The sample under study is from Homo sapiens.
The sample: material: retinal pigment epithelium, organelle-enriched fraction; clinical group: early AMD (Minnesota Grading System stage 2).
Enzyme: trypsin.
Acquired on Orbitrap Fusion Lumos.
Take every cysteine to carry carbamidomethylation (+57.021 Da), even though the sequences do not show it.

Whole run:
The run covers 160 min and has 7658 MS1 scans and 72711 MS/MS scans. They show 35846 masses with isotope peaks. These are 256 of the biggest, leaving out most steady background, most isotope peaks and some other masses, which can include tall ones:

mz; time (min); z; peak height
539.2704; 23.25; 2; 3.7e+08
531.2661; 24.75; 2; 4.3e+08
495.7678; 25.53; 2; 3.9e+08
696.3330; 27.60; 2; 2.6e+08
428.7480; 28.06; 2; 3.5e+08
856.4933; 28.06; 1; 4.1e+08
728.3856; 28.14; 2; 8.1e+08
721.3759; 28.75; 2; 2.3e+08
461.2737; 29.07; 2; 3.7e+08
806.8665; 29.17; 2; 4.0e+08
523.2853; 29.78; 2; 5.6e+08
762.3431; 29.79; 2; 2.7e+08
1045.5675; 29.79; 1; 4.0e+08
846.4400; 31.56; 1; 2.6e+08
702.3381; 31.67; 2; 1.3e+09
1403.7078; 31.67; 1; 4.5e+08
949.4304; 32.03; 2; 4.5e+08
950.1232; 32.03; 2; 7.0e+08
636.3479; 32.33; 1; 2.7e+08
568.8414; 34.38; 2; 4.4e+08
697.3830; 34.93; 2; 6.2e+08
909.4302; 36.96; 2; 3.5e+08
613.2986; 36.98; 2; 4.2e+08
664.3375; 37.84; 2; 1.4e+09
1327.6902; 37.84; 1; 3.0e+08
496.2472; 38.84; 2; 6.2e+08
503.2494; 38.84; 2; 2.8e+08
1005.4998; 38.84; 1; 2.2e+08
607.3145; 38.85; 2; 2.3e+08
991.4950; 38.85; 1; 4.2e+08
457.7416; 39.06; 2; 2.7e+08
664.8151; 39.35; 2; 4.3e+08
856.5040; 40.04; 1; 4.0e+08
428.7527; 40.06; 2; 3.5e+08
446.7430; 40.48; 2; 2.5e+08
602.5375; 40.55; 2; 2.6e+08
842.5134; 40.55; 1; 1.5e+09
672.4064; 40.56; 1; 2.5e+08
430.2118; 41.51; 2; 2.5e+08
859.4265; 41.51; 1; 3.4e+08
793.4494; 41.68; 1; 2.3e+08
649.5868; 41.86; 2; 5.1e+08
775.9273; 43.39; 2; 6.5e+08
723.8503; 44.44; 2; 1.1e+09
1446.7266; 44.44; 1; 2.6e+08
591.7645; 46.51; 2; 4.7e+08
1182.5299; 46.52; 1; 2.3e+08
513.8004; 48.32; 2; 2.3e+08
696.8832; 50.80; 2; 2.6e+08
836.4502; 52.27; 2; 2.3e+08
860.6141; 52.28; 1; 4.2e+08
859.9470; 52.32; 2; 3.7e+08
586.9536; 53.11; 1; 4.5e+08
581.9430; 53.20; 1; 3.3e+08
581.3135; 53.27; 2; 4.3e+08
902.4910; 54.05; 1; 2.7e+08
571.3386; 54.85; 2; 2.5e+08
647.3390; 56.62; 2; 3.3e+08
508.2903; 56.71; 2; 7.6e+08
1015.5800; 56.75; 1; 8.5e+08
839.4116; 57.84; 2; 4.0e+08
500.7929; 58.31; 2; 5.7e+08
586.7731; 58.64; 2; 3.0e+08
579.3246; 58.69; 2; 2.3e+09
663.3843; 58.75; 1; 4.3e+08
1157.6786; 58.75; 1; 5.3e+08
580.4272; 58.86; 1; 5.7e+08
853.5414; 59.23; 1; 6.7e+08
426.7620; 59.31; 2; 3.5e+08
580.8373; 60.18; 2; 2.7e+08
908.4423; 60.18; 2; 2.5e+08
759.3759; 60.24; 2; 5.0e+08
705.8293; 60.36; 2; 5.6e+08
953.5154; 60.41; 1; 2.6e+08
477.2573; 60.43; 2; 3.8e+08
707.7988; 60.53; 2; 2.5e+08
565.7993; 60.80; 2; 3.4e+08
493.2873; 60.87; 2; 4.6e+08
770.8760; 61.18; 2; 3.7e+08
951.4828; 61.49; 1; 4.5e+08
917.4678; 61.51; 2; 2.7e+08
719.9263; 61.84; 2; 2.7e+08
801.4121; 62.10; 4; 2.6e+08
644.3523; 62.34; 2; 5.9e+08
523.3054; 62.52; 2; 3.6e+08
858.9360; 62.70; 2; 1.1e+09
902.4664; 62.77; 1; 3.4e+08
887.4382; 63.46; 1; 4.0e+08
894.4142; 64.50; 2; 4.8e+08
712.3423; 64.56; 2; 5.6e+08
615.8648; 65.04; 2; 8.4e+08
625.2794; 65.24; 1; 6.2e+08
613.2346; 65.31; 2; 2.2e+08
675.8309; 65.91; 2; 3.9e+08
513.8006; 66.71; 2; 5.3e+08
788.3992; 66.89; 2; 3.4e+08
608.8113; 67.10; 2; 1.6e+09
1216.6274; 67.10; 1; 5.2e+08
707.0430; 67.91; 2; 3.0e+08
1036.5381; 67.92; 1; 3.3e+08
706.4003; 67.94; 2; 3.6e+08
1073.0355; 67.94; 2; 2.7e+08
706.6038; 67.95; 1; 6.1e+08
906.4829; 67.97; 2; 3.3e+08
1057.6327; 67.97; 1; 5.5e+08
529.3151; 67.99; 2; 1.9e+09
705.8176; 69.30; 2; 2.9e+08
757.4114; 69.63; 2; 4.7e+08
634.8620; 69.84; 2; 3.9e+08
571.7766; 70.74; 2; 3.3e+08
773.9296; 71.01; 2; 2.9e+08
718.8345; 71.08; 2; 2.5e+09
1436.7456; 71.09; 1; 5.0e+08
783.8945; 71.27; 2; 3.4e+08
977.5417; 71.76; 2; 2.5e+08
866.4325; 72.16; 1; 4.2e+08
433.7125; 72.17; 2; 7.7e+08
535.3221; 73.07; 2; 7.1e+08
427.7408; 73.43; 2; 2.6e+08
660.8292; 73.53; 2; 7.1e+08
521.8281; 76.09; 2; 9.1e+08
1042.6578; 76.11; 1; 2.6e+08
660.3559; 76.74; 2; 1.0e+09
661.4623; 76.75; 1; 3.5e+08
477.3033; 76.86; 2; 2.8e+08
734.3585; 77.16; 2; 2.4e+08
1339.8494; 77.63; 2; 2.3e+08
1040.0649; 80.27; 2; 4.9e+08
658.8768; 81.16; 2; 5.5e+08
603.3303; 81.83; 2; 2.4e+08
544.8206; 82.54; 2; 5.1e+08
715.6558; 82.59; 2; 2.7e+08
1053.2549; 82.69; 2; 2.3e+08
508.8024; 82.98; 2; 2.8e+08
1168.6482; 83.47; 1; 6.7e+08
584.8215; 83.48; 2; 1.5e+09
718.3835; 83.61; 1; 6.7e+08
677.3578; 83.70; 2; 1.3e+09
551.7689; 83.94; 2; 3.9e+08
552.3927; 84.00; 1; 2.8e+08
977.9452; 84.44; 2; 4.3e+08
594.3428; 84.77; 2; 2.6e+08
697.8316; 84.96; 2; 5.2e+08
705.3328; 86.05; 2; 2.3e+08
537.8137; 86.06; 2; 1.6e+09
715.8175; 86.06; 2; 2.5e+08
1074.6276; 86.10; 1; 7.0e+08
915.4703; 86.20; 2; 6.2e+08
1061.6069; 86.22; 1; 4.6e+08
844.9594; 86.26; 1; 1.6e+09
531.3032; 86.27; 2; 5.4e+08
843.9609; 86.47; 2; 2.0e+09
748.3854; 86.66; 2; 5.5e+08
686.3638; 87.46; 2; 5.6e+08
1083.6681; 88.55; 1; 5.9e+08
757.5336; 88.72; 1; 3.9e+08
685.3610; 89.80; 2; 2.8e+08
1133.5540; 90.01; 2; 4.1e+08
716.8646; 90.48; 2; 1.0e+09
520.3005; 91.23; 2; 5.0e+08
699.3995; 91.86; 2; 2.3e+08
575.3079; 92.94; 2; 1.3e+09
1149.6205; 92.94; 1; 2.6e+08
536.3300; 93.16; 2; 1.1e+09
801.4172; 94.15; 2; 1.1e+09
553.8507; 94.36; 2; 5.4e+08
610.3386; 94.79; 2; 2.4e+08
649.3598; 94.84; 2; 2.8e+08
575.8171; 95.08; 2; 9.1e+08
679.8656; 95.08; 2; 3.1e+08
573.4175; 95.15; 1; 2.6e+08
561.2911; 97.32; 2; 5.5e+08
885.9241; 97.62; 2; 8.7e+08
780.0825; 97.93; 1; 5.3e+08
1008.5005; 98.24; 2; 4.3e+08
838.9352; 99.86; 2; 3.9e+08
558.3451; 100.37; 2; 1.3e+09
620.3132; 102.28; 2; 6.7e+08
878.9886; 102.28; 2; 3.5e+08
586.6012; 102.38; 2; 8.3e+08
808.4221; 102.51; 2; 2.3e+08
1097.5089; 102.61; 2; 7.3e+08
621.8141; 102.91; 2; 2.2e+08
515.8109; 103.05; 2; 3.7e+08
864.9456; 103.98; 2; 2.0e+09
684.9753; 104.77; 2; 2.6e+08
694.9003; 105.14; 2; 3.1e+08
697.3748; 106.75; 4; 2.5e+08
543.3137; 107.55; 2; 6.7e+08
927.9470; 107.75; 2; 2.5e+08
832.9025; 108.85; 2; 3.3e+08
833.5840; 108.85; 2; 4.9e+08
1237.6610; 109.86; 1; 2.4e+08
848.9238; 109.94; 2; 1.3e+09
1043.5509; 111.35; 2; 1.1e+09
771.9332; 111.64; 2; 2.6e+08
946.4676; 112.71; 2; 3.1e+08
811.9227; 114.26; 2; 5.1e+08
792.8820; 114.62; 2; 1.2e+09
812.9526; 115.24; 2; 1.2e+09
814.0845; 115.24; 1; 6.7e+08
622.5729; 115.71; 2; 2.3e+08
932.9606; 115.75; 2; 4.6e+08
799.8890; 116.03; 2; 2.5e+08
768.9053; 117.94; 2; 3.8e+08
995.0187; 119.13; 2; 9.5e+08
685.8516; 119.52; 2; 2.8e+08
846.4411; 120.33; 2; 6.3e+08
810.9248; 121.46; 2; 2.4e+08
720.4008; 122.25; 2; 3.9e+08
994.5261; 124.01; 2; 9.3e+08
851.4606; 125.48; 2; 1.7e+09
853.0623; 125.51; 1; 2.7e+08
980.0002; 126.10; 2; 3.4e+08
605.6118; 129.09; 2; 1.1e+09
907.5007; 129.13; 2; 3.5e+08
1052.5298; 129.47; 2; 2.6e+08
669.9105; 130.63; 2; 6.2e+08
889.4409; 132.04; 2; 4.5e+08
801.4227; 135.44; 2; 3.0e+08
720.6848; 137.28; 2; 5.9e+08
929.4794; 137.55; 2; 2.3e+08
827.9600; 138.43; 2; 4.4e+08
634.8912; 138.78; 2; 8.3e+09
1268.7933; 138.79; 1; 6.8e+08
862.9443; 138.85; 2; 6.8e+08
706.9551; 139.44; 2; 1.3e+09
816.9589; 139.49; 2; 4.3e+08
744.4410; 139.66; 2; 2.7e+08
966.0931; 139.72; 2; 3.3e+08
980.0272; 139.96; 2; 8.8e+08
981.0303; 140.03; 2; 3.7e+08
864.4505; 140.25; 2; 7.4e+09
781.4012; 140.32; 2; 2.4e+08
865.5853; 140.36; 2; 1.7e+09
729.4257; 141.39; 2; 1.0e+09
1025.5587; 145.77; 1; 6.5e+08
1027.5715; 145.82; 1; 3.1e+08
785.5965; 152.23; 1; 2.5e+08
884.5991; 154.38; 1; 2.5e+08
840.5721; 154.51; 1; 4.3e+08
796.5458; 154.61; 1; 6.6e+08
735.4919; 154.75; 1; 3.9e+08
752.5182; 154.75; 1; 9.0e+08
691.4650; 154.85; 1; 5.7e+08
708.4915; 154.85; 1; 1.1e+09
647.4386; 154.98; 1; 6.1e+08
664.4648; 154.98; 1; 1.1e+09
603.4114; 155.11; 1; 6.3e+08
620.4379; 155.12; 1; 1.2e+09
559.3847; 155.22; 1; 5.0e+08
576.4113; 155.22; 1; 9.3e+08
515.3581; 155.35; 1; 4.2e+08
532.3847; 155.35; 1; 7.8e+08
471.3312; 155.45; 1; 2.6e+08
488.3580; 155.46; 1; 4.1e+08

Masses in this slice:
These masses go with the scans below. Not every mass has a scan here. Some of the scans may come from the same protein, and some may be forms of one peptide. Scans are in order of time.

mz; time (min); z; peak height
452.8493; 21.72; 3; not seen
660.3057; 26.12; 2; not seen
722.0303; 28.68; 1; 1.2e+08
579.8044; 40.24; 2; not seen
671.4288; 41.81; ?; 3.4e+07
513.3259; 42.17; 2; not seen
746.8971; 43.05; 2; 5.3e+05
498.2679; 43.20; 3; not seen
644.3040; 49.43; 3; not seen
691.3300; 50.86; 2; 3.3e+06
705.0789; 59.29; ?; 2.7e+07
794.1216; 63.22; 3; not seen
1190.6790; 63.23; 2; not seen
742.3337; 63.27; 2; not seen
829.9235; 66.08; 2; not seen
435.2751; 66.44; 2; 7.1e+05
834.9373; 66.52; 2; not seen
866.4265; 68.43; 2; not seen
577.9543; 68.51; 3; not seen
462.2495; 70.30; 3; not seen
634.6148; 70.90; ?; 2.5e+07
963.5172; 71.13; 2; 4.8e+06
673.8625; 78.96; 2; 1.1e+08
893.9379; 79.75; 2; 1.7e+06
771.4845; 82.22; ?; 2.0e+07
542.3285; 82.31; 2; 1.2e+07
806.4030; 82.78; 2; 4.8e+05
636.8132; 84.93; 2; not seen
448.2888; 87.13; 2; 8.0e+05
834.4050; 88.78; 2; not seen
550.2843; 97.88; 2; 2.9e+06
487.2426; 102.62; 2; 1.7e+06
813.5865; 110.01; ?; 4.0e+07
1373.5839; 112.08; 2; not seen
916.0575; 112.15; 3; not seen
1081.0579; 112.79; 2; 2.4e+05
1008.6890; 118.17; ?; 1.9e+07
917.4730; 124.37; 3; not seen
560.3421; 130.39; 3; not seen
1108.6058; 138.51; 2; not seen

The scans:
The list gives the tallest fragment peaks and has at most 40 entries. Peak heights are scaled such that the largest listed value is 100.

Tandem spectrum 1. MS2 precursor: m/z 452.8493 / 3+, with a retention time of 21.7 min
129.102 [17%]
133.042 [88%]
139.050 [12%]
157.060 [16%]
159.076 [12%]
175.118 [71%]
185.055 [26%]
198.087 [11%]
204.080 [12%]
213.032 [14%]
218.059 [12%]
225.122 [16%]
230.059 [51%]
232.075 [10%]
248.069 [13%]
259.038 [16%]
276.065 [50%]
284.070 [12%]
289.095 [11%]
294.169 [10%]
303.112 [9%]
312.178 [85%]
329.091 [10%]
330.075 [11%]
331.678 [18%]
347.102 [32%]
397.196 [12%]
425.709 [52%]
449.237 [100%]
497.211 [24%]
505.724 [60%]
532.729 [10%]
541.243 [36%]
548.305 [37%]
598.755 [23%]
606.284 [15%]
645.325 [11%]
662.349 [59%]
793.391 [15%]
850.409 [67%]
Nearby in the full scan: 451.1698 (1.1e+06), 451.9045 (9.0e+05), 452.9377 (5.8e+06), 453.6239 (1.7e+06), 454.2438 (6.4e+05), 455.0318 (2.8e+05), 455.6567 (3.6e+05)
Call: CDACGMNVHHR
Conf.: 99%
Protein: Protein kinase C theta type (PRKCQ, Q04759)
Assigned peaks: 175.118 y1 | 312.178 y2 | 449.237 y3 | 225.122 y3++ | 548.305 y4 | 662.349 y5 | 331.678 y5++ | 793.391 y6 | 397.196 y6++ | 850.409 y7 | 425.709 y7++ | 505.724 y8++ | 541.243 y9++ | 598.755 y10++ | 276.065 b2 | 347.102 b3 | 294.169 y2-H2O | 645.325 y5-NH3 | 497.211 y8-NH3++ | 532.729 y9-NH3++ | 329.091 b3-H2O | 133.042 a1 | 248.069 a2 | 204.080 int. AC-CO | 218.059 int. CG | 232.075 int. AC | 289.095 int. ACG | 303.112 int. GMN

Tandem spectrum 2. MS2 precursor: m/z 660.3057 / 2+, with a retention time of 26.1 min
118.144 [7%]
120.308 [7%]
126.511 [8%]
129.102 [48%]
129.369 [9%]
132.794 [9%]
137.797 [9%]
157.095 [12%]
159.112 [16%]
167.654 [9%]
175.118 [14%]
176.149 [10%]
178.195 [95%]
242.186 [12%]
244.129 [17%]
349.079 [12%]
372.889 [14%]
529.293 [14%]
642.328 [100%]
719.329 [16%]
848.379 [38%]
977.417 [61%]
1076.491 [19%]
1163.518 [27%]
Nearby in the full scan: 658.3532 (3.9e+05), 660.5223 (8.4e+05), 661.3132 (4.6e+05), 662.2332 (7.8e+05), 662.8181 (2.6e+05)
Call: GVSVEEAQETDR
Conf.: 99%
Protein: Ankyrin repeat domain-containing protein 33B (ANKRD33B, A6NCL7)
Assigned peaks: 175.118 y1 | 719.329 y6 | 848.379 y7 | 977.417 y8 | 1076.491 y9 | 1163.518 y10 | 157.095 b2 | 244.129 b3 | 129.102 a2

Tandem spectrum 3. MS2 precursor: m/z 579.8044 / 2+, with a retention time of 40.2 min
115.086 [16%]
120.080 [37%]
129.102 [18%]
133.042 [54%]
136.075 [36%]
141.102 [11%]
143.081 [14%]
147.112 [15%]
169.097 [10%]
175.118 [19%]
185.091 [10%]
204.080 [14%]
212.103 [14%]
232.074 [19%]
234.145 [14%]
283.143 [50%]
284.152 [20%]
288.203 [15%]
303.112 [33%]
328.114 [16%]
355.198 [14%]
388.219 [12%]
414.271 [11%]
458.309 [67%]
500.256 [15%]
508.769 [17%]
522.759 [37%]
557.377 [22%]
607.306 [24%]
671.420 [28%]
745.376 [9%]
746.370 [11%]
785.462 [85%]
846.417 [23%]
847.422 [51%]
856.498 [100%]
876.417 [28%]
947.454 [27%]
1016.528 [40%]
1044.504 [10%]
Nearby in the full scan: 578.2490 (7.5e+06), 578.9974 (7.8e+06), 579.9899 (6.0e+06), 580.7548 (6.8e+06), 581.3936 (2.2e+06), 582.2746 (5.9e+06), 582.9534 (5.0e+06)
Call: AACANNVGLLR
Conf.: 99%
Protein: Ankyrin repeat domain-containing protein 33B (ANKRD33B, A6NCL7)
Assigned peaks: 175.118 y1 | 288.203 y2 | 458.309 y4 | 557.377 y5 | 671.420 y6 | 785.462 y7 | 856.498 y8 | 1016.528 y9 | 508.769 y9++ | 143.081 b2 | 303.112 b3 | 500.256 y9-NH3++ | 115.086 a2 | 204.080 int. AC-CO | 232.074 int. AC | 133.042 C(cam) immonium
Likely interfering peptide: IPASWTNPSGK, charge 2, m/z 579.30; its peaks: 147.112 y1 | 388.219 y4 | 876.417 y8 | 947.454 y9 | 1044.504 y10

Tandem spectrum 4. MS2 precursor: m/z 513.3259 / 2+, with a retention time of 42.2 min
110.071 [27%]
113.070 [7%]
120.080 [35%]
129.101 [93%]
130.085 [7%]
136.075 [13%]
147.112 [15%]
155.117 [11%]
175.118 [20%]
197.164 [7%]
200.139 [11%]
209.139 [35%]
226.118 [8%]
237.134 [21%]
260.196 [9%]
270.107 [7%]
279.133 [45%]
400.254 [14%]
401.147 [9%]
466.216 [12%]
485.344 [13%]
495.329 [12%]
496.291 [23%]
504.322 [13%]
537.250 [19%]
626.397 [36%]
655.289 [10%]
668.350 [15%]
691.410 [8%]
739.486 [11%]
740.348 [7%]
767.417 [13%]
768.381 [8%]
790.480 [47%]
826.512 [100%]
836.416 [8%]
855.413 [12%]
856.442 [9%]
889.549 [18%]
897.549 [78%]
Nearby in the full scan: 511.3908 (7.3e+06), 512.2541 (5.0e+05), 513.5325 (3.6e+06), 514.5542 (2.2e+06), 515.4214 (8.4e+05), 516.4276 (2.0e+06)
Call: KASLLPLQR
Conf.: 99%
Protein: Ankyrin repeat domain-containing protein 33B (ANKRD33B, A6NCL7)
Assigned peaks: 175.118 y1 | 626.397 y5 | 739.486 y6 | 826.512 y7 | 897.549 y8 | 200.139 b2 | 400.254 b4 | 496.291 y4-NH3 | 495.329 b5-H2O | 504.322 precursor-H2O++

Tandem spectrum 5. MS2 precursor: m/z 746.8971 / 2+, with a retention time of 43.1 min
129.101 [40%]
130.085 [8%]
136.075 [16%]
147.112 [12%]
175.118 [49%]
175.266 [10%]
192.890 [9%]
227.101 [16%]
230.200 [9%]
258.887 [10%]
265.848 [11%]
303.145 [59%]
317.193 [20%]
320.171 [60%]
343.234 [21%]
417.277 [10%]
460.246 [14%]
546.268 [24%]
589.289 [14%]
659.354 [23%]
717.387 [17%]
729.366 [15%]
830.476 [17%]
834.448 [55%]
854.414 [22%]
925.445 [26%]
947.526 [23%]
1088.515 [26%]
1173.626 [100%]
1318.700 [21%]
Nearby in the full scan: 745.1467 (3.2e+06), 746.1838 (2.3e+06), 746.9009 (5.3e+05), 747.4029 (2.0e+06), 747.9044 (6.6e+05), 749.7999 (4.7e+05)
Call: YRPELPPPPEAAR
Conf.: 90%
Protein: Ankyrin repeat domain-containing protein 33B (ANKRD33B, A6NCL7)
Assigned peaks: 175.118 y1 | 317.193 y3 | 834.448 y8 | 947.526 y9 | 1173.626 y11 | 320.171 b2 | 546.268 b4 | 659.354 b5 | 1318.700 b12 | 303.145 b2-NH3 | 227.101 int. PE | 136.075 Y immonium

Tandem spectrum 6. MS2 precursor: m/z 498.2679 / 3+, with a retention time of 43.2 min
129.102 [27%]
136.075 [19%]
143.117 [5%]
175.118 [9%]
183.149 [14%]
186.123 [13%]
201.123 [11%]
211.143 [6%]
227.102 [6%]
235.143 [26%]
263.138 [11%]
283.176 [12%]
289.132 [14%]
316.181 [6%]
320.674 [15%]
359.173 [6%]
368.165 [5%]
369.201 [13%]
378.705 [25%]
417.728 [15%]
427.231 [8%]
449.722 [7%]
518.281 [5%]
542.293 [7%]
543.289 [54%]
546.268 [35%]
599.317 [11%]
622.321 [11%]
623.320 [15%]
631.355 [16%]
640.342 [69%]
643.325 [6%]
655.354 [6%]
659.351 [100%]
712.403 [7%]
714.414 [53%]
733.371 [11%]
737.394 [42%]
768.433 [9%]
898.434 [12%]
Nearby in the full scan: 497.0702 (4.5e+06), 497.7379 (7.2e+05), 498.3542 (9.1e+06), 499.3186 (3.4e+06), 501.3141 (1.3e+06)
The same neutral mass as scan 5, in a different charge state and at about the same time. Recurring here: that scan's b4, b5 and y1.
Call: YRPELPPPPEAAR
Conf.: 99%
Protein: Ankyrin repeat domain-containing protein 33B (ANKRD33B, A6NCL7)
Assigned peaks: 175.118 y1 | 543.289 y5 | 640.342 y6 | 320.674 y6++ | 737.394 y7 | 369.201 y7++ | 417.728 y8++ | 546.268 b4 | 659.351 b5 | 378.705 b6++ | 427.231 b7++ | 623.320 y6-NH3 | 631.355 a5 | 183.149 int. LP-CO | 211.143 int. LP | 227.102 int. PE | 136.075 Y immonium

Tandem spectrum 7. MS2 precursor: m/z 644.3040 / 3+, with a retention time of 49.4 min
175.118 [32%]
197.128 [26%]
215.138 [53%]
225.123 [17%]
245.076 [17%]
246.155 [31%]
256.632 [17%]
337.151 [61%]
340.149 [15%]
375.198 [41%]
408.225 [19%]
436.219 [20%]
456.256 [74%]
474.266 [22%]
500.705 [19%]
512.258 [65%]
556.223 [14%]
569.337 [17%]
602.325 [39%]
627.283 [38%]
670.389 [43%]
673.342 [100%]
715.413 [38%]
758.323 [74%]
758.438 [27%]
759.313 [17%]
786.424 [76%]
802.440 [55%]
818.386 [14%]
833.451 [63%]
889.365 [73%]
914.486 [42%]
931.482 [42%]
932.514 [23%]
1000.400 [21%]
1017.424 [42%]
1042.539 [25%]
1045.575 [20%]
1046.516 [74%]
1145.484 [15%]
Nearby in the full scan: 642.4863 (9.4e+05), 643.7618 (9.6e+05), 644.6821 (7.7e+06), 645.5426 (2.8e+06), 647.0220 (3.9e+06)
Call: RPFSQGLQQMMDHEAR
Conf.: 99%
Protein: Mitochondrial inner membrane m-AAA protease component paraplegin (SPG7, Q9UQ90)
Assigned peaks: 175.118 y1 | 246.155 y2 | 375.198 y3 | 512.258 y4 | 256.632 y4++ | 627.283 y5 | 758.323 y6 | 889.365 y7 | 1017.424 y8 | 1145.484 y9 | 673.342 b6 | 786.424 b7 | 914.486 b8 | 1042.539 b9 | 1000.400 y8-NH3 | 500.705 y8-NH3++
Likely interfering peptide: ELDESLQVAER, charge 2, m/z 644.82; its peaks: 474.266 y4 | 602.325 y5 | 715.413 y6 | 802.440 y7 | 931.482 y8

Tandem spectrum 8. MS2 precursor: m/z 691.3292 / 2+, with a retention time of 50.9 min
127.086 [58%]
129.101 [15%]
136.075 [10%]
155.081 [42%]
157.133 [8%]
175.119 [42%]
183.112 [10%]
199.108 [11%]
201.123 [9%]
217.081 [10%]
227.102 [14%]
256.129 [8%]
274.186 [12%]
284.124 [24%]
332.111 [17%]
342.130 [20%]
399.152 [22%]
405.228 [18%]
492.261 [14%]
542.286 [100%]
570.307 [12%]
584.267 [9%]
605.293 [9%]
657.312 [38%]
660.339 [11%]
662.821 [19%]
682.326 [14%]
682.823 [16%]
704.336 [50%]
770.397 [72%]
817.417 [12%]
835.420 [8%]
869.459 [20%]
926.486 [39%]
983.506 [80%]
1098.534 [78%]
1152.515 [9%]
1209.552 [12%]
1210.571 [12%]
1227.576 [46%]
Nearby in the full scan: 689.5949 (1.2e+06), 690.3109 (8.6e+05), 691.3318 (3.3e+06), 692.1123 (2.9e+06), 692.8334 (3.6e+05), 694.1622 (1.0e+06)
Call: GPEDGGVLDHMVR
Conf.: 99%
Protein: Ankyrin repeat domain-containing protein 33B (ANKRD33B, A6NCL7)
Assigned peaks: 175.119 y1 | 274.186 y2 | 405.228 y3 | 542.286 y4 | 657.312 y5 | 770.397 y6 | 869.459 y7 | 926.486 y8 | 983.506 y9 | 492.261 y9++ | 1098.534 y10 | 1227.576 y11 | 662.821 y12++ | 155.081 b2 | 284.124 b3 | 399.152 b4 | 605.293 y11-H2O++ | 127.086 a2 | 256.129 a3 | 682.326 precursor-H2O++ | 199.108 int. PE-CO | 227.102 int. PE | 342.130 int. PED | 682.823 precursor-H2O++ isotope

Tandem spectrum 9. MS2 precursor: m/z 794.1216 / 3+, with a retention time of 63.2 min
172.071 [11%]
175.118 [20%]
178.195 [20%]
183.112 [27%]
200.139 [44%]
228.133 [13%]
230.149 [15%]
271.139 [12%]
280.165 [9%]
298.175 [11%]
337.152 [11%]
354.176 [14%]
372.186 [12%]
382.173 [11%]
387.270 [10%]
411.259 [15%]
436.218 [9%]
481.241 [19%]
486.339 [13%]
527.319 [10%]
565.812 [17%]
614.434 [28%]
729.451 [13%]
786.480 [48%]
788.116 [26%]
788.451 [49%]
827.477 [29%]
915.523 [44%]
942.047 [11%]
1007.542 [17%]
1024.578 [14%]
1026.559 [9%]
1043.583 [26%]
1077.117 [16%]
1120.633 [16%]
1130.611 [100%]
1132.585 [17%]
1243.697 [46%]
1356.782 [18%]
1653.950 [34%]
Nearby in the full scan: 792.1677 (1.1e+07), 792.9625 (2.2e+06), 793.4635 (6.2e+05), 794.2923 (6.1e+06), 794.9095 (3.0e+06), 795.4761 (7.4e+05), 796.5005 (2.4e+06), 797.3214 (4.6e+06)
Call: QVGNVTKPTVIISQEGDKVVIR
Conf.: 99%
Protein: Fatty acid-binding protein, brain (FABP7, O15540)
Assigned peaks: 175.118 y1 | 387.270 y3 | 486.339 y4 | 614.434 y5 | 729.451 y6 | 786.480 y7 | 915.523 y8 | 1043.583 y9 | 1130.611 y10 | 565.812 y10++ | 1243.697 y11 | 1356.782 y12 | 1653.950 y15 | 827.477 y15++ | 942.047 y17++ | 1077.117 y20++ | 228.133 b2 | 1024.578 b10 | 1026.559 y9-NH3 | 382.173 b4-NH3 | 481.241 b5-NH3 | 1007.542 b10-NH3 | 1120.633 b11-NH3 | 200.139 a2 | 788.116 precursor-H2O+++ | 788.451 precursor-NH3+++ | 172.071 int. GN | 230.149 int. TK | 271.139 int. VGN | 280.165 int. PTV-H2O | 298.175 int. PTV | 372.186 int. GNVT | 411.259 int. PTVI

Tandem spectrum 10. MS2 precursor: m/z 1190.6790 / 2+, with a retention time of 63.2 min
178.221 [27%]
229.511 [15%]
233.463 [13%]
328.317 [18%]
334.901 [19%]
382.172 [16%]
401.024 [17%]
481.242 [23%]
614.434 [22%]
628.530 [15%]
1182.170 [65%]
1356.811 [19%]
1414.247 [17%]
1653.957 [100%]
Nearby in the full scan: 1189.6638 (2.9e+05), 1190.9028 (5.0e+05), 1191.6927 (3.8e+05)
Same neutral mass as scan 9, in a different charge state and at about the same time. The peaks in common include scan 9's y5, y12 and y15.
Call: QVGNVTKPTVIISQEGDKVVIR
Conf.: 60%
Protein: Fatty acid-binding protein, brain (FABP7, O15540), if the peptide is right
Assigned peaks: 614.434 y5 | 1356.811 y12 | 1653.957 y15 | 382.172 b4-NH3 | 481.242 b5-NH3 | 1182.170 precursor-NH3++

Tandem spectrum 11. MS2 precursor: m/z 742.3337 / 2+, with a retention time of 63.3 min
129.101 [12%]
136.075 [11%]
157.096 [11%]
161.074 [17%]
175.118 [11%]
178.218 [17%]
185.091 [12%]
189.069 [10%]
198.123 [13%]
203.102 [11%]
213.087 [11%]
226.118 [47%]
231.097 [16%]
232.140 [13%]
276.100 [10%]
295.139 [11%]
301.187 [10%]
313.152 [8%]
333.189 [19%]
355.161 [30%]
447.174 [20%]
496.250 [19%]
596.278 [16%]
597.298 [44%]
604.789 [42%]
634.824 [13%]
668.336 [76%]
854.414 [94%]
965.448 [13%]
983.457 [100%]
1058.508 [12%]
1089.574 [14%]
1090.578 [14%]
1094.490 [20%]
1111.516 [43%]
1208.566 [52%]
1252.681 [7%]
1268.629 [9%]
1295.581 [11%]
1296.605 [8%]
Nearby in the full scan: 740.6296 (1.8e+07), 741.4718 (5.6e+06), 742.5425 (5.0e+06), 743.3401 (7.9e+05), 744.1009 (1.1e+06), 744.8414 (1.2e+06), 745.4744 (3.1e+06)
Call: GMSPQEWATYTGR
Conf.: 99%
Protein: Ankyrin repeat domain-containing protein 33B (ANKRD33B, A6NCL7)
Assigned peaks: 175.118 y1 | 232.140 y2 | 333.189 y3 | 496.250 y4 | 597.298 y5 | 668.336 y6 | 854.414 y7 | 983.457 y8 | 1111.516 y9 | 1208.566 y10 | 604.789 y10++ | 189.069 b2 | 276.100 b3 | 965.448 y8-H2O | 1094.490 y9-NH3 | 596.278 y10-NH3++ | 161.074 a2 | 157.096 int. SP-CO | 185.091 int. SP | 198.123 int. PQ-CO | 226.118 int. PQ | 295.139 int. SPQ-H2O | 313.152 int. SPQ | 355.161 int. PQE | 136.075 Y immonium

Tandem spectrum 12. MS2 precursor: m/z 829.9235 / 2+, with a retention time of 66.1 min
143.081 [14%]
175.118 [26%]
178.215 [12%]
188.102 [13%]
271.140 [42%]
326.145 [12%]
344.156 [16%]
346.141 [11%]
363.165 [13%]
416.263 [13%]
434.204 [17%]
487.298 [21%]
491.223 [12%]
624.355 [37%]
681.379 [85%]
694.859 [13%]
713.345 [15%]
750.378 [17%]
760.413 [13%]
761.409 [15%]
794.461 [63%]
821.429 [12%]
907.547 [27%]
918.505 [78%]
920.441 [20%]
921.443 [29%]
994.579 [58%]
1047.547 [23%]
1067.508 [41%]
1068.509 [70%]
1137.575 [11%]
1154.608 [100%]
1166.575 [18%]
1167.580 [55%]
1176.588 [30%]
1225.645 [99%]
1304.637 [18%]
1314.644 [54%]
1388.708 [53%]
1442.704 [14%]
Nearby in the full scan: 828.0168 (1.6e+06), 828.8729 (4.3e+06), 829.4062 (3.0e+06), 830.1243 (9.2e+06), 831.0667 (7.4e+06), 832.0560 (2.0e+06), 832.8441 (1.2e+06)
Call: AAQYACSLLGHALQR
Conf.: 99%
Protein: Peroxisomal membrane protein 11B (PEX11B, O96011)
Assigned peaks: 175.118 y1 | 416.263 y3 | 487.298 y4 | 624.355 y5 | 681.379 y6 | 794.461 y7 | 907.547 y8 | 994.579 y9 | 1154.608 y10 | 1225.645 y11 | 1388.708 y12 | 694.859 y12++ | 143.081 b2 | 271.140 b3 | 434.204 b4 | 1137.575 y10-NH3 | 750.378 y13-NH3++ | 363.165 int. AQY
Likely interfering peptide: NTQFVFCHYVVSR, charge 2, m/z 828.90; its peaks: 344.156 b3 | 491.223 b4 | 760.413 y6 | 920.441 y7 | 1067.508 y8 | 1166.575 y9

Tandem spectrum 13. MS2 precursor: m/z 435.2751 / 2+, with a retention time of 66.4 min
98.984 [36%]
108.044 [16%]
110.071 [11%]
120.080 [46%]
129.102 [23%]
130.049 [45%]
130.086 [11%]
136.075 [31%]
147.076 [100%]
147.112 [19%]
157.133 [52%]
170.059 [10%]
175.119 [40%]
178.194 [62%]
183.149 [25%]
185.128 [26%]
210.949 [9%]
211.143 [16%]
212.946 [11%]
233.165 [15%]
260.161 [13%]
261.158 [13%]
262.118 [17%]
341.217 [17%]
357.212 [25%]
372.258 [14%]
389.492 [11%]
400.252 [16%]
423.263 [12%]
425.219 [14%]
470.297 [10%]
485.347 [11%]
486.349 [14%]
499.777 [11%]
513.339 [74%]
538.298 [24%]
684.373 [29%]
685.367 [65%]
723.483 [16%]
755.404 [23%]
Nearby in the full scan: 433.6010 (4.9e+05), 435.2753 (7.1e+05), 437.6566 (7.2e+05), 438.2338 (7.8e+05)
Call: KASLLPLQ
Conf.: 98%
Protein: Ankyrin repeat domain-containing protein 33B (ANKRD33B, A6NCL7)
Assigned peaks: 147.076 y1 | 260.161 y2 | 357.212 y3 | 470.297 y4 | 400.252 b4 | 513.339 b5 | 723.483 b7 | 130.049 y1-NH3 | 372.258 a4 | 485.347 a5

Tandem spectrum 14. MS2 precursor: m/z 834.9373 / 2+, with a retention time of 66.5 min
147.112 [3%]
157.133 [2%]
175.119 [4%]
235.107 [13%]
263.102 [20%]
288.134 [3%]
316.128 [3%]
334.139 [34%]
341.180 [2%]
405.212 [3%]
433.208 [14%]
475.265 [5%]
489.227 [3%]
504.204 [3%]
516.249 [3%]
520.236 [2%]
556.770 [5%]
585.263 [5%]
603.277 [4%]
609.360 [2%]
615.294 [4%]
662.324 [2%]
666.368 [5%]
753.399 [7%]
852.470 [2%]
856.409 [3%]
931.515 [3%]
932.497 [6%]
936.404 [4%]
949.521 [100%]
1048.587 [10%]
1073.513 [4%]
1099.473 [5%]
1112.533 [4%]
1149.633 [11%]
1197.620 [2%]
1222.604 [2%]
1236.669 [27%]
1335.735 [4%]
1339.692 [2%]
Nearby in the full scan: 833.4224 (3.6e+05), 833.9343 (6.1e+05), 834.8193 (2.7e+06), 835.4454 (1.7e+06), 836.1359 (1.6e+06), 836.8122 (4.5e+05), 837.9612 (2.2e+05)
Call: DFAVSTVPVSGPSHLR
Conf.: 99%
Protein: Putative hydrolase DDAH2 (DDAH2, O95865)
Assigned peaks: 175.119 y1 | 666.368 y6 | 753.399 y7 | 852.470 y8 | 949.521 y9 | 475.265 y9++ | 1048.587 y10 | 1149.633 y11 | 1236.669 y12 | 1335.735 y13 | 263.102 b2 | 334.139 b3 | 433.208 b4 | 520.236 b5 | 931.515 y9-H2O | 932.497 y9-NH3 | 316.128 b3-H2O | 603.277 b6-H2O | 235.107 a2 | 405.212 a4 | 341.180 int. PVSG

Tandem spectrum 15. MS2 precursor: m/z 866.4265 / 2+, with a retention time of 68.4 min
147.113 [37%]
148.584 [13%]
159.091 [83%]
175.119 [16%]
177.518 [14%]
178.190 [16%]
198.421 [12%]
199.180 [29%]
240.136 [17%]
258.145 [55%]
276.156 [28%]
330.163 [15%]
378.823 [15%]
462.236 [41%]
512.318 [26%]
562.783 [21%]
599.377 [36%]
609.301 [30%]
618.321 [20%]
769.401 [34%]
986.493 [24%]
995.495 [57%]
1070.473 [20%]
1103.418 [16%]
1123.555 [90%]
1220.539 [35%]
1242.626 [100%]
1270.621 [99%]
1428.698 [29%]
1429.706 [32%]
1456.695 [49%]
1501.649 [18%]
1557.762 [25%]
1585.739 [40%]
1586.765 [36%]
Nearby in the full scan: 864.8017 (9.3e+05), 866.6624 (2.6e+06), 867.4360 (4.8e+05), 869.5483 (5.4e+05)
Call: LLERPCPEQFWEK
Conf.: 99%
Protein: Ankyrin repeat domain-containing protein 33B (ANKRD33B, A6NCL7)
Assigned peaks: 147.113 y1 | 276.156 y2 | 462.236 y3 | 609.301 y4 | 1220.539 y9 | 512.318 b4 | 769.401 b6 | 995.495 b8 | 1123.555 b9 | 1270.621 b10 | 1456.695 b11 | 1585.739 b12 | 258.145 y2-H2O | 199.180 a2 | 1242.626 a10 | 1428.698 a11 | 159.091 W immonium | 1429.706 a11 isotope

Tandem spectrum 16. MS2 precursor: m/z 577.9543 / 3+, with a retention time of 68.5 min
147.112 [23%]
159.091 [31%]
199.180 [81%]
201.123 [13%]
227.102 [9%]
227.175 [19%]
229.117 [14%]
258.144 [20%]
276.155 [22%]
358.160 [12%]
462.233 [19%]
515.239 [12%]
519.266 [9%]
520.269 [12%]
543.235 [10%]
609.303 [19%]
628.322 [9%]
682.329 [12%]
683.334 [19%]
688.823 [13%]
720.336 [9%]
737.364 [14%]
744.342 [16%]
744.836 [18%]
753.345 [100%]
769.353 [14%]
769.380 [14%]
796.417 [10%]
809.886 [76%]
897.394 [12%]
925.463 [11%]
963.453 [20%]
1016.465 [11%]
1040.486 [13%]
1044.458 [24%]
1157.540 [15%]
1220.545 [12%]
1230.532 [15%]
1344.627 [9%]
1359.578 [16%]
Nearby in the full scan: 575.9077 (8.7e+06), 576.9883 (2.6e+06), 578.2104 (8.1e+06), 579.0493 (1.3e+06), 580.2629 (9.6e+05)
Same neutral mass as scan 15, in a different charge state and at about the same time. Shared peaks include that scan's y1, y2, y3, y4 and y9.
Call: LLERPCPEQFWEK
Conf.: 99%
Protein: Ankyrin repeat domain-containing protein 33B (ANKRD33B, A6NCL7)
Assigned peaks: 147.112 y1 | 276.155 y2 | 462.233 y3 | 609.303 y4 | 737.364 y5 | 963.453 y7 | 1220.545 y9 | 688.823 y10++ | 753.345 y11++ | 809.886 y12++ | 227.175 b2 | 258.144 y2-H2O | 720.336 y5-NH3 | 744.342 y11-H2O++ | 744.836 y11-NH3++ | 199.180 a2 | 227.102 int. PE | 543.235 int. ERPC | 159.091 W immonium

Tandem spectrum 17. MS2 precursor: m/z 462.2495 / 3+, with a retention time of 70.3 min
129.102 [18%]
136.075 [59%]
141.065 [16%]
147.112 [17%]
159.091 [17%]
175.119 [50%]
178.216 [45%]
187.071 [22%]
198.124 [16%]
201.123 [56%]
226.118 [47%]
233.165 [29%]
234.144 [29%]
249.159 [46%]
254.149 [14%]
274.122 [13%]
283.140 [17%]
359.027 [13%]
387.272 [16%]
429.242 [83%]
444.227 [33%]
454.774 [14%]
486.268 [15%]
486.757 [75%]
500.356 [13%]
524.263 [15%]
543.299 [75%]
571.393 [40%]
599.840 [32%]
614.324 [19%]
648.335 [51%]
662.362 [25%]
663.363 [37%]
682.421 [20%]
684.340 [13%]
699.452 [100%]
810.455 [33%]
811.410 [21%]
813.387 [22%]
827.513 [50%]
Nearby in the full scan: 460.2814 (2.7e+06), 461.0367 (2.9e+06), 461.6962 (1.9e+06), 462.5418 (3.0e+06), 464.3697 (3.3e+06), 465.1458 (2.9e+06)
Call: ADILDGALMRPGR
Conf.: 90%
Protein: Mitochondrial inner membrane m-AAA protease component paraplegin (SPG7, Q9UQ90)
Assigned peaks: 175.119 y1 | 429.242 y8++ | 486.757 y9++ | 543.299 y10++ | 599.840 y11++ | 187.071 b2

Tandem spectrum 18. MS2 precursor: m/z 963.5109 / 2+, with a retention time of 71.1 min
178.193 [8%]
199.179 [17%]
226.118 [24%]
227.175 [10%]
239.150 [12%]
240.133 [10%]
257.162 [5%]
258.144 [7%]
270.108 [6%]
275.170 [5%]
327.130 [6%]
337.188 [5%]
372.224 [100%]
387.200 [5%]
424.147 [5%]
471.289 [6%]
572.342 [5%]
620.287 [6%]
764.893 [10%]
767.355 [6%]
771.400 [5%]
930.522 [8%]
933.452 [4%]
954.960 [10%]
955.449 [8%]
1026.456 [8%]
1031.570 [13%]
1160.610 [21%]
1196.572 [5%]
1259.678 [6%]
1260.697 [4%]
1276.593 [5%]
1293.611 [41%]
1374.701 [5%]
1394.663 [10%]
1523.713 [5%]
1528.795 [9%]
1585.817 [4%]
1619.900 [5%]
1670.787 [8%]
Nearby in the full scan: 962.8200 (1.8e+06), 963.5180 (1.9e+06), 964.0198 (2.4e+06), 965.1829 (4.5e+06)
Call: LLNGPGDVETGTSITVPQK
Conf.: 99%
Protein: Putative divalent cation/proton antiporter TMEM165 (TMEM165, Q9HC07)
Assigned peaks: 275.170 y2 | 372.224 y3 | 471.289 y4 | 572.342 y5 | 930.522 y9 | 1031.570 y10 | 1160.610 y11 | 1259.678 y12 | 1374.701 y13 | 1528.795 y15 | 764.893 y15++ | 1585.817 y16 | 227.175 b2 | 258.144 y2-NH3 | 199.179 a2 | 226.118 int. PQ | 270.108 int. PGD | 327.130 int. GPGD
Likely interfering peptide: QKFETPGIMQFTNEEK, charge 2, m/z 963.96; its peaks: 257.162 b2 | 620.287 y5 | 767.355 y6 | 1026.456 y8 | 1293.611 y11 | 1394.663 y12

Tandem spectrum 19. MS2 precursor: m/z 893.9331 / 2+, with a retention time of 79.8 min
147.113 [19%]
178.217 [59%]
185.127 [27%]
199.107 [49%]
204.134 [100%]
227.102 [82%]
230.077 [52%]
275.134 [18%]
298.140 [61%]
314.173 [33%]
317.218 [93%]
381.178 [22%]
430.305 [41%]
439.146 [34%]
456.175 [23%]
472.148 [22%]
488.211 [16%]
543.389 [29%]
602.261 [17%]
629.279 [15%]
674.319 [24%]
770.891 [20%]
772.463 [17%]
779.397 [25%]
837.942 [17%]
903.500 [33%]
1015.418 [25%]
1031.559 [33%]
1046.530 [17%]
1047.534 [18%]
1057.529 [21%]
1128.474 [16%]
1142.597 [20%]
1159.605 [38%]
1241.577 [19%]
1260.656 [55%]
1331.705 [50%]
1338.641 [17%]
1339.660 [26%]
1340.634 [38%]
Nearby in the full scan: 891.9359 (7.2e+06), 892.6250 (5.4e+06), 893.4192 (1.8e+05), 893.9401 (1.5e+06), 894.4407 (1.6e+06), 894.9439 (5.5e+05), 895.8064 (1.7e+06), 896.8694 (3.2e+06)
Call: DNPEATQQMNDLIIGK
Conf.: 99%
Protein: E3 ubiquitin-protein ligase UBR4 (UBR4, Q5T4S7)
Assigned peaks: 147.113 y1 | 204.134 y2 | 317.218 y3 | 430.305 y4 | 543.389 y5 | 772.463 y7 | 903.500 y8 | 1031.559 y9 | 1159.605 y10 | 1260.656 y11 | 1331.705 y12 | 779.397 y14++ | 230.077 b2 | 456.175 b4 | 1015.418 b9 | 1142.597 y10-NH3 | 770.891 y14-NH3++ | 439.146 b4-NH3 | 199.107 int. PE-CO | 227.102 int. PE | 298.140 int. PEA

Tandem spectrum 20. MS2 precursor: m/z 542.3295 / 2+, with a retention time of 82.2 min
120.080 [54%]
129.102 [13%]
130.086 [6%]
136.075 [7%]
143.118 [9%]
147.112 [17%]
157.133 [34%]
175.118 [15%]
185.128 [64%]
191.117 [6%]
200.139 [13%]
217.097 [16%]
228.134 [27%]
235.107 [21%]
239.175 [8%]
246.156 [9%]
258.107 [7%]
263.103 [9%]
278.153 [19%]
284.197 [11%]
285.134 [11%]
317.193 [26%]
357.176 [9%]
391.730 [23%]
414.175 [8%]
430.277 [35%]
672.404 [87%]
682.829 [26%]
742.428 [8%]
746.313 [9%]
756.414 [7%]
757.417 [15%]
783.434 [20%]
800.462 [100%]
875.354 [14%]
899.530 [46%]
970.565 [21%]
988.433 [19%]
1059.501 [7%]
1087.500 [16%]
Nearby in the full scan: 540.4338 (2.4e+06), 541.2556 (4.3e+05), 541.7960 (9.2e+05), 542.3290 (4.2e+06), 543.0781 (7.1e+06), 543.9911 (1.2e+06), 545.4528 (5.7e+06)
Call: LAVQEILAAR
Conf.: 99%
Protein: Ankyrin repeat domain-containing protein 33B (ANKRD33B, A6NCL7)
Assigned peaks: 175.118 y1 | 246.156 y2 | 317.193 y3 | 430.277 y4 | 672.404 y6 | 800.462 y7 | 899.530 y8 | 970.565 y9 | 185.128 b2 | 284.197 b3 | 783.434 y7-NH3 | 391.730 y7-H2O++ | 157.133 a2 | 200.139 int. VQ-CO | 228.134 int. VQ | 258.107 int. QE | 357.176 int. VQE

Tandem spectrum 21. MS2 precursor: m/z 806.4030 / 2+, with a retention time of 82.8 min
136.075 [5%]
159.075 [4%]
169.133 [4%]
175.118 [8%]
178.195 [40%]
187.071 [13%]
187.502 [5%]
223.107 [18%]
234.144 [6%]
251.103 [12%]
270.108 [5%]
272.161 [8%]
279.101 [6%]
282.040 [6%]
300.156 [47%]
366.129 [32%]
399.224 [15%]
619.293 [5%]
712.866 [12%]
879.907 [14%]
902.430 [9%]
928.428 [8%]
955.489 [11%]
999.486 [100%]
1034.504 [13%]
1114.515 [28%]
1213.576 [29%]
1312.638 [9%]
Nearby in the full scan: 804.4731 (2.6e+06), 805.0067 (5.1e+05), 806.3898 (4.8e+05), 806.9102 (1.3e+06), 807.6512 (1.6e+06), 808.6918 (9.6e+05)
Call: DAIVVDPSSNLYYR
Conf.: 99%
Protein: Cyclic nucleotide-gated channel alpha-3 (CNGA3, Q16281)
Assigned peaks: 175.118 y1 | 902.430 y7 | 999.486 y8 | 1114.515 y9 | 1213.576 y10 | 1312.638 y11 | 187.071 b2 | 300.156 b3 | 399.224 b4 | 159.075 a2 | 272.161 a3 | 136.075 Y immonium

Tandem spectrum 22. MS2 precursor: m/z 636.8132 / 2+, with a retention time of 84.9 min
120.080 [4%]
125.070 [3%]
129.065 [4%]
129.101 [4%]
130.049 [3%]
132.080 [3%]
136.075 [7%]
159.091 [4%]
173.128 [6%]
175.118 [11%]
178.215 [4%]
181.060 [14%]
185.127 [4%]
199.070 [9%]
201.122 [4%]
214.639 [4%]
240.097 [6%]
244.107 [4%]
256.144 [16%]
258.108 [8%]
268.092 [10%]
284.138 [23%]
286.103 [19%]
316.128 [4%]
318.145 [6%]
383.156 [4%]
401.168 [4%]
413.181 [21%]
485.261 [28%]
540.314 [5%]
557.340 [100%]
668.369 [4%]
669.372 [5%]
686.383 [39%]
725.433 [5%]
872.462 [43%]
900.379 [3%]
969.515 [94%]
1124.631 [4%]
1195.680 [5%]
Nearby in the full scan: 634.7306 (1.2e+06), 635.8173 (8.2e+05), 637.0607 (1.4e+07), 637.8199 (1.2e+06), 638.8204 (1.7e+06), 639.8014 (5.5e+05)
Call: (+42.01)-SSSPWEPATLR
Conf.: 99%
Protein: Sterol carrier protein 2 (SCP2, P22307)
Assigned peaks: 175.118 y1 | 557.340 y5 | 686.383 y6 | 872.462 y7 | 969.515 y8 | 485.261 y8++ | 130.049 b1 | 401.168 b4 | 540.314 y5-NH3 | 668.369 y6-H2O | 199.070 b2-H2O | 286.103 b3-H2O | 383.156 b4-H2O | 256.144 int. PW-CO | 284.138 int. PW | 316.128 int. WE | 413.181 int. PWE | 159.091 W immonium

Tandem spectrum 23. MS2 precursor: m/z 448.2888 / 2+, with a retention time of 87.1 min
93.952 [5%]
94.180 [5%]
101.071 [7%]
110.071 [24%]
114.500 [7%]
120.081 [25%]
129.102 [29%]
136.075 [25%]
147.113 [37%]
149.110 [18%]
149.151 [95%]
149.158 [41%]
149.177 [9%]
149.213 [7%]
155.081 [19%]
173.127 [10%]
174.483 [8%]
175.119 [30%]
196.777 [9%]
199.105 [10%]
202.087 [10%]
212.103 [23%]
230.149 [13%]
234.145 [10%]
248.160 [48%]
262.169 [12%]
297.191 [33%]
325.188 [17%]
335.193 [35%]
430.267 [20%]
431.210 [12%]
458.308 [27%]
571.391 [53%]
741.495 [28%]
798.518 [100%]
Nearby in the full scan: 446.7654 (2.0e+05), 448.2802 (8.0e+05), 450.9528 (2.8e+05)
Call: PGGILAVLR
Conf.: 99%
Protein: Catechol O-methyltransferase domain-containing protein 1 (COMTD1, Q86VU5)
Assigned peaks: 175.119 y1 | 458.308 y4 | 571.391 y5 | 741.495 y7 | 798.518 y8 | 155.081 b2 | 212.103 b3 | 325.188 b4 | 297.191 a4

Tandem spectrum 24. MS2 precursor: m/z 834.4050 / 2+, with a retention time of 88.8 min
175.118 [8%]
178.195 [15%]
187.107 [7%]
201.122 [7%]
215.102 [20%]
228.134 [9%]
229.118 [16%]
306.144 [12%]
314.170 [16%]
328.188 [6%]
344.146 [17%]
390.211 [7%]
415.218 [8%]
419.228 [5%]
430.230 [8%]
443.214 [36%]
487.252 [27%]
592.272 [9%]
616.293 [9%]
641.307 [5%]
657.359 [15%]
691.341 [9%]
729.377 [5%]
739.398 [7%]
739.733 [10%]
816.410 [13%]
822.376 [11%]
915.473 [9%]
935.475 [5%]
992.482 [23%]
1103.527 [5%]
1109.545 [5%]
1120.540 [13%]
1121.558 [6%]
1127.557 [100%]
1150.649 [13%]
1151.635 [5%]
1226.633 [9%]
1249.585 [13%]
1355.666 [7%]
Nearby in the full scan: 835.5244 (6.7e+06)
Call: TGFLEQGLMVSDTNR
Conf.: 99%
Protein: Cyclic nucleotide-gated channel alpha-3 (CNGA3, Q16281)
Assigned peaks: 175.118 y1 | 390.211 y3 | 592.272 y5 | 691.341 y6 | 822.376 y7 | 992.482 y9 | 1120.540 y10 | 1249.585 y11 | 306.144 b3 | 419.228 b4 | 1103.527 y10-NH3 | 616.293 y11-H2O++
Likely interfering peptide: VDVEVPDVSLEGPEGK, charge 2, m/z 834.92; its peaks: 215.102 b2 | 314.170 b3 | 430.230 y4 | 443.214 b4 | 487.252 y5 | 729.377 y7 | 816.410 y8 | 915.473 y9 | 1127.557 y11 | 1226.633 y12 | 1355.666 y13

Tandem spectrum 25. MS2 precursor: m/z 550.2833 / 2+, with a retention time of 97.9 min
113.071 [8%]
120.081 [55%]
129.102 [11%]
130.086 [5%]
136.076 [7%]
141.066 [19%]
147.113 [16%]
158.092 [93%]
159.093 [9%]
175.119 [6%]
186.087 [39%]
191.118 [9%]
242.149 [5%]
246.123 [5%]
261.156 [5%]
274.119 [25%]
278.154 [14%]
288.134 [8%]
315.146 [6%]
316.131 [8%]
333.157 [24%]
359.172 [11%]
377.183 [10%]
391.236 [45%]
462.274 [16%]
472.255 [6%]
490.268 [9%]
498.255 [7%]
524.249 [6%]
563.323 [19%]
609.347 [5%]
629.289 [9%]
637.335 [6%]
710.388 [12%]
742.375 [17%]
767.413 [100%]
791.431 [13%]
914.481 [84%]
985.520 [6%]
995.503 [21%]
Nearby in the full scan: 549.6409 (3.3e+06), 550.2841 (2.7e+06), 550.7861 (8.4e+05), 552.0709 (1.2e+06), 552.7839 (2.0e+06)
Call: NAFGFTALMK
Conf.: 99%
Protein: Ankyrin repeat domain-containing protein 33B (ANKRD33B, A6NCL7)
Assigned peaks: 147.113 y1 | 278.154 y2 | 391.236 y3 | 462.274 y4 | 563.323 y5 | 710.388 y6 | 767.413 y7 | 914.481 y8 | 985.520 y9 | 186.087 b2 | 333.157 b3 | 129.102 y1-H2O | 130.086 y1-NH3 | 315.146 b3-H2O | 316.131 b3-NH3 | 158.092 a2 | 377.183 int. GFTA | 120.081 F immonium

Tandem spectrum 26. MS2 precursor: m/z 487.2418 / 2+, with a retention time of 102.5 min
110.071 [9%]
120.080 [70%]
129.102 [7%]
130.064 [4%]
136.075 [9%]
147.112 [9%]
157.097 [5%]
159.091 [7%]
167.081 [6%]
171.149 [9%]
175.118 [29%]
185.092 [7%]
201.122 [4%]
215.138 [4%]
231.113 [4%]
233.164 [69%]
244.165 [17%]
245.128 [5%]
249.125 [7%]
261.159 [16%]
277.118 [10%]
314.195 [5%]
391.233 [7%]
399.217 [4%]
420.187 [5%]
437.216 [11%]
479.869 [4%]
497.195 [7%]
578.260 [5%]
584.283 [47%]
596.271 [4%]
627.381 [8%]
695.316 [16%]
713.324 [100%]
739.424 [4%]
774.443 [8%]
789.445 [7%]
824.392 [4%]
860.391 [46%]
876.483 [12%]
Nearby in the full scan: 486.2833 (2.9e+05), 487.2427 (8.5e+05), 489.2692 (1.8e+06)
Call: LFEFFDR
Conf.: 99%
Protein: Cyclic nucleotide-gated channel alpha-3 (CNGA3, Q16281)
Assigned peaks: 175.118 y1 | 437.216 y3 | 584.283 y4 | 713.324 y5 | 860.391 y6 | 261.159 b2 | 420.187 y3-NH3 | 695.316 y5-H2O | 233.164 a2 | 249.125 int. FE-CO | 277.118 int. FE | 120.080 F immonium

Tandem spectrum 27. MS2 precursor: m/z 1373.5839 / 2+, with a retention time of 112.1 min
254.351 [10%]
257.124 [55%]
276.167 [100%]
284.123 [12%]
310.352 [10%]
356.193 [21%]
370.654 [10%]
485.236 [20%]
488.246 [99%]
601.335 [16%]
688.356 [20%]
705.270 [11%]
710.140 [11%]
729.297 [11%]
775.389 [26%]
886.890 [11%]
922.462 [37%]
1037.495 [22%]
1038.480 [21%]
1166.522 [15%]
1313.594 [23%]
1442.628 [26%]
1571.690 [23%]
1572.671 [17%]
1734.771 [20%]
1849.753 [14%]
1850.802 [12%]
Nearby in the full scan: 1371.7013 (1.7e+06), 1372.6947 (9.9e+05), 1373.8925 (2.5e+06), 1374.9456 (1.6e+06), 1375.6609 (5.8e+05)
Call: GAQVEEDPADYEEFEDFSSLPDTR
Conf.: 99%
Protein: Ankyrin repeat domain-containing protein 33B (ANKRD33B, A6NCL7)
Assigned peaks: 276.167 y2 | 488.246 y4 | 601.335 y5 | 688.356 y6 | 775.389 y7 | 922.462 y8 | 1037.495 y9 | 1166.522 y10 | 1313.594 y11 | 1442.628 y12 | 1571.690 y13 | 1734.771 y14 | 1849.753 y15 | 257.124 b3 | 356.193 b4 | 485.236 b5 | 729.297 b7 | 284.123 int. DPA | 705.270 int. PADYEE

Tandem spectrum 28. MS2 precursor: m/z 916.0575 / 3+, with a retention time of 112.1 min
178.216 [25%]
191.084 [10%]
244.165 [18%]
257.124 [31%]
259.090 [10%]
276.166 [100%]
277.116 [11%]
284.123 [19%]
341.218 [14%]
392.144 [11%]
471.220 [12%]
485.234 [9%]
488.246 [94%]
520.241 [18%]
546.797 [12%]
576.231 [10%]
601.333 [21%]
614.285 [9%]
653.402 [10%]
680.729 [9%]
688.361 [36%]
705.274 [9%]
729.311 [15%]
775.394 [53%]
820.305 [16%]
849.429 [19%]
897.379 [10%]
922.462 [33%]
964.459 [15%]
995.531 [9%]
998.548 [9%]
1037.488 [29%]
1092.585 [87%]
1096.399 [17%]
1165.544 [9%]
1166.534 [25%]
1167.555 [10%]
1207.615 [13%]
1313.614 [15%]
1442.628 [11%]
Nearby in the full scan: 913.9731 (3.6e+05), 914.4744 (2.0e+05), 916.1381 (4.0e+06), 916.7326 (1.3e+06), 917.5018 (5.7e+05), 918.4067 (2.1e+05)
Same neutral mass as scan 27, in a different charge state and at about the same time. Shared peaks include scan 27's y5, y6, y7, y8, y9, y10, y11 and y12.
Call: GAQVEEDPADYEEFEDFSSLPDTR
Conf.: 99%
Protein: Ankyrin repeat domain-containing protein 33B (ANKRD33B, A6NCL7)
Assigned peaks: 276.166 y2 | 488.246 y4 | 601.333 y5 | 688.361 y6 | 775.394 y7 | 922.462 y8 | 1037.488 y9 | 1166.534 y10 | 1313.614 y11 | 1442.628 y12 | 257.124 b3 | 485.234 b5 | 614.285 b6 | 729.311 b7 | 471.220 y4-NH3 | 259.090 int. EE | 277.116 int. EF | 284.123 int. DPA | 392.144 int. FED | 576.231 int. PADYE | 705.274 int. PADYEE

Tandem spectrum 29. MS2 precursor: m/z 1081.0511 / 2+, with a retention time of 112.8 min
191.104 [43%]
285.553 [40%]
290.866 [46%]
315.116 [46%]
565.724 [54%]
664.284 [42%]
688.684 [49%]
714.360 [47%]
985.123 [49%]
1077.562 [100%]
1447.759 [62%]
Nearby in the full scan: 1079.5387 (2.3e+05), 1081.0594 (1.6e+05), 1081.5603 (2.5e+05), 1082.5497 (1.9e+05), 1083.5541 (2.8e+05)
Call: DLEEKVEQLGSSLDTLQTR
Conf.: 60%
Protein: Cyclic nucleotide-gated channel alpha-3 (CNGA3, Q16281), if the peptide is right
Assigned peaks: 1077.562 y10 | 1447.759 y13 | 714.360 b6

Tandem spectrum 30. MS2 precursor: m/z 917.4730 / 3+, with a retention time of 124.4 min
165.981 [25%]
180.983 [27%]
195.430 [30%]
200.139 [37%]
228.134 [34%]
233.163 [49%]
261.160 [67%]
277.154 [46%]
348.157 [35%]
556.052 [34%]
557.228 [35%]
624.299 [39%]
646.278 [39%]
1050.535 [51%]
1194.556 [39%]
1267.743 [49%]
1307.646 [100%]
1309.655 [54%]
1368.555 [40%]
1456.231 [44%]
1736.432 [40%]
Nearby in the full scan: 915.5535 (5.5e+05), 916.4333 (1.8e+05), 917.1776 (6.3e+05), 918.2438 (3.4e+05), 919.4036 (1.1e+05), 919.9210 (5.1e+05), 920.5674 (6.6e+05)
Call: unknown

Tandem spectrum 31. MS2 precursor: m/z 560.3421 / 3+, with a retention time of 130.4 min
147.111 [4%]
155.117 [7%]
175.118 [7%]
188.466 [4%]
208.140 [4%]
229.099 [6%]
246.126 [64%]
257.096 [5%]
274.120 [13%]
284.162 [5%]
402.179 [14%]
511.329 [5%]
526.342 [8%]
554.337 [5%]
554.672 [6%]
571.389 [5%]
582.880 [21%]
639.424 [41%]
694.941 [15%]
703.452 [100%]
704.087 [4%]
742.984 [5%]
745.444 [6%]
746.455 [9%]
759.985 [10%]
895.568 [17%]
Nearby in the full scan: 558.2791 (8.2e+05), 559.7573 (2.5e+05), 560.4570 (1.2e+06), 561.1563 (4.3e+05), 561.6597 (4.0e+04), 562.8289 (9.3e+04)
Call: CLQLLRPGGILAVLR
Conf.: 99%
Protein: Catechol O-methyltransferase domain-containing protein 1 (COMTD1, Q86VU5)
Assigned peaks: 175.118 y1 | 571.389 y5 | 895.568 y9 | 526.342 y10++ | 582.880 y11++ | 639.424 y12++ | 703.452 y13++ | 759.985 y14++ | 274.120 b2 | 402.179 b3 | 694.941 y13-NH3++ | 246.126 a2 | 554.337 precursor-H2O+++ | 511.329 int. QLLR | 554.672 precursor-H2O+++ isotope

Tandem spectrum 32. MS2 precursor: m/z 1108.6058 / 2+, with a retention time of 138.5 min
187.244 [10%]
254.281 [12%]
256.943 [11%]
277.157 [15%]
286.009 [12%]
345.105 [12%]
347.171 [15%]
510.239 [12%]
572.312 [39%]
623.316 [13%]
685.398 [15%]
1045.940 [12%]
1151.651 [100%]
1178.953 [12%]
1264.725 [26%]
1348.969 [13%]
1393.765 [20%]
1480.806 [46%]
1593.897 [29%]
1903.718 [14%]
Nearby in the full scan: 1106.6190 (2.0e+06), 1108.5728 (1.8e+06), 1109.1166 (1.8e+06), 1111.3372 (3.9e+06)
Call: FAQYLISELPQQILPTAQR
Conf.: 99%
Protein: Zinc finger SWIM domain-containing protein 8 (ZSWIM8, A7E2V4)
Assigned peaks: 572.312 y5 | 685.398 y6 | 1151.651 y10 | 1264.725 y11 | 1393.765 y12 | 1480.806 y13 | 1593.897 y14 | 347.171 b3 | 510.239 b4 | 623.316 b5

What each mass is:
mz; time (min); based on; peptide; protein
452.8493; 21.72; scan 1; CDACGMNVHHR; PRKCQ
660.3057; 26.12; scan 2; GVSVEEAQETDR; ANKRD33B
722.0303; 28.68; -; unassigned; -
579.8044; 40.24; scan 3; AACANNVGLLR; ANKRD33B
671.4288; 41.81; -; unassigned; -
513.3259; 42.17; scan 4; KASLLPLQR; ANKRD33B
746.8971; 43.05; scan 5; YRPELPPPPEAAR; ANKRD33B
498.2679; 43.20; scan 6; YRPELPPPPEAAR; ANKRD33B
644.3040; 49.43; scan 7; RPFSQGLQQMMDHEAR; SPG7
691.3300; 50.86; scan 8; GPEDGGVLDHMVR; ANKRD33B
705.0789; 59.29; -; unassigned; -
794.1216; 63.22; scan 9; QVGNVTKPTVIISQEGDKVVIR; FABP7
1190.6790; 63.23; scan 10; QVGNVTKPTVIISQEGDKVVIR (uncertain); FABP7, if the peptide is right
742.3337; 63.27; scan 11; GMSPQEWATYTGR; ANKRD33B
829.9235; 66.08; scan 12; AAQYACSLLGHALQR; PEX11B
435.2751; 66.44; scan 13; KASLLPLQ; ANKRD33B
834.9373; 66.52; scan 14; DFAVSTVPVSGPSHLR; DDAH2
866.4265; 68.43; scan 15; LLERPCPEQFWEK; ANKRD33B
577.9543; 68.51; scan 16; LLERPCPEQFWEK; ANKRD33B
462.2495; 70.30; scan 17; ADILDGALMRPGR; SPG7
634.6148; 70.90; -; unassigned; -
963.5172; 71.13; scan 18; LLNGPGDVETGTSITVPQK; TMEM165
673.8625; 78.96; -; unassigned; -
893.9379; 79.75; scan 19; DNPEATQQMNDLIIGK; UBR4
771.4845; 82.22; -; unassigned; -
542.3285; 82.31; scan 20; LAVQEILAAR; ANKRD33B
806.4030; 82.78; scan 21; DAIVVDPSSNLYYR; CNGA3
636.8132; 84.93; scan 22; (+42.01)-SSSPWEPATLR; SCP2
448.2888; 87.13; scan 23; PGGILAVLR; COMTD1
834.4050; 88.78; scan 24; TGFLEQGLMVSDTNR; CNGA3
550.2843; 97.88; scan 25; NAFGFTALMK; ANKRD33B
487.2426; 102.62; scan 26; LFEFFDR; CNGA3
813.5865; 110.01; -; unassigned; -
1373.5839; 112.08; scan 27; GAQVEEDPADYEEFEDFSSLPDTR; ANKRD33B
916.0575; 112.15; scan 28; GAQVEEDPADYEEFEDFSSLPDTR; ANKRD33B
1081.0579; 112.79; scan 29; DLEEKVEQLGSSLDTLQTR (uncertain); CNGA3, if the peptide is right
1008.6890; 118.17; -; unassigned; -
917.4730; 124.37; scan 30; unassigned; -
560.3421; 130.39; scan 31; CLQLLRPGGILAVLR; COMTD1
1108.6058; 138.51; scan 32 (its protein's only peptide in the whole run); FAQYLISELPQQILPTAQR; ZSWIM8 (rests on one peptide)

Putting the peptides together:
- Scans 2, 3, 4, 5, 6, 8, 11, 13, 15, 16, 20, 25, 27 and 28: 11 peptides of Ankyrin repeat domain-containing protein 33B (ANKRD33B, A6NCL7). These scans cover residues 27-50, 92-102, 108-119, 187-196, 224-236, 246-271, 298-310, 340-349 and 403-411 of its 494 residues.
- Scans 7 and 17: 2 peptides of Mitochondrial inner membrane m-AAA protease component paraplegin (SPG7, Q9UQ90). These scans cover residues 458-470 and 689-704 of its 795 residues.
- Scans 21, 24 and 26: 3 peptides of Cyclic nucleotide-gated channel alpha-3 (CNGA3, Q16281). These scans cover residues 157-170, 224-238 and 284-290 of its 694 residues. Scan 29 may belong here too.
- Scans 23 and 31: 2 peptides of Catechol O-methyltransferase domain-containing protein 1 (COMTD1, Q86VU5). These scans cover residues 198-212 of its 262 residues.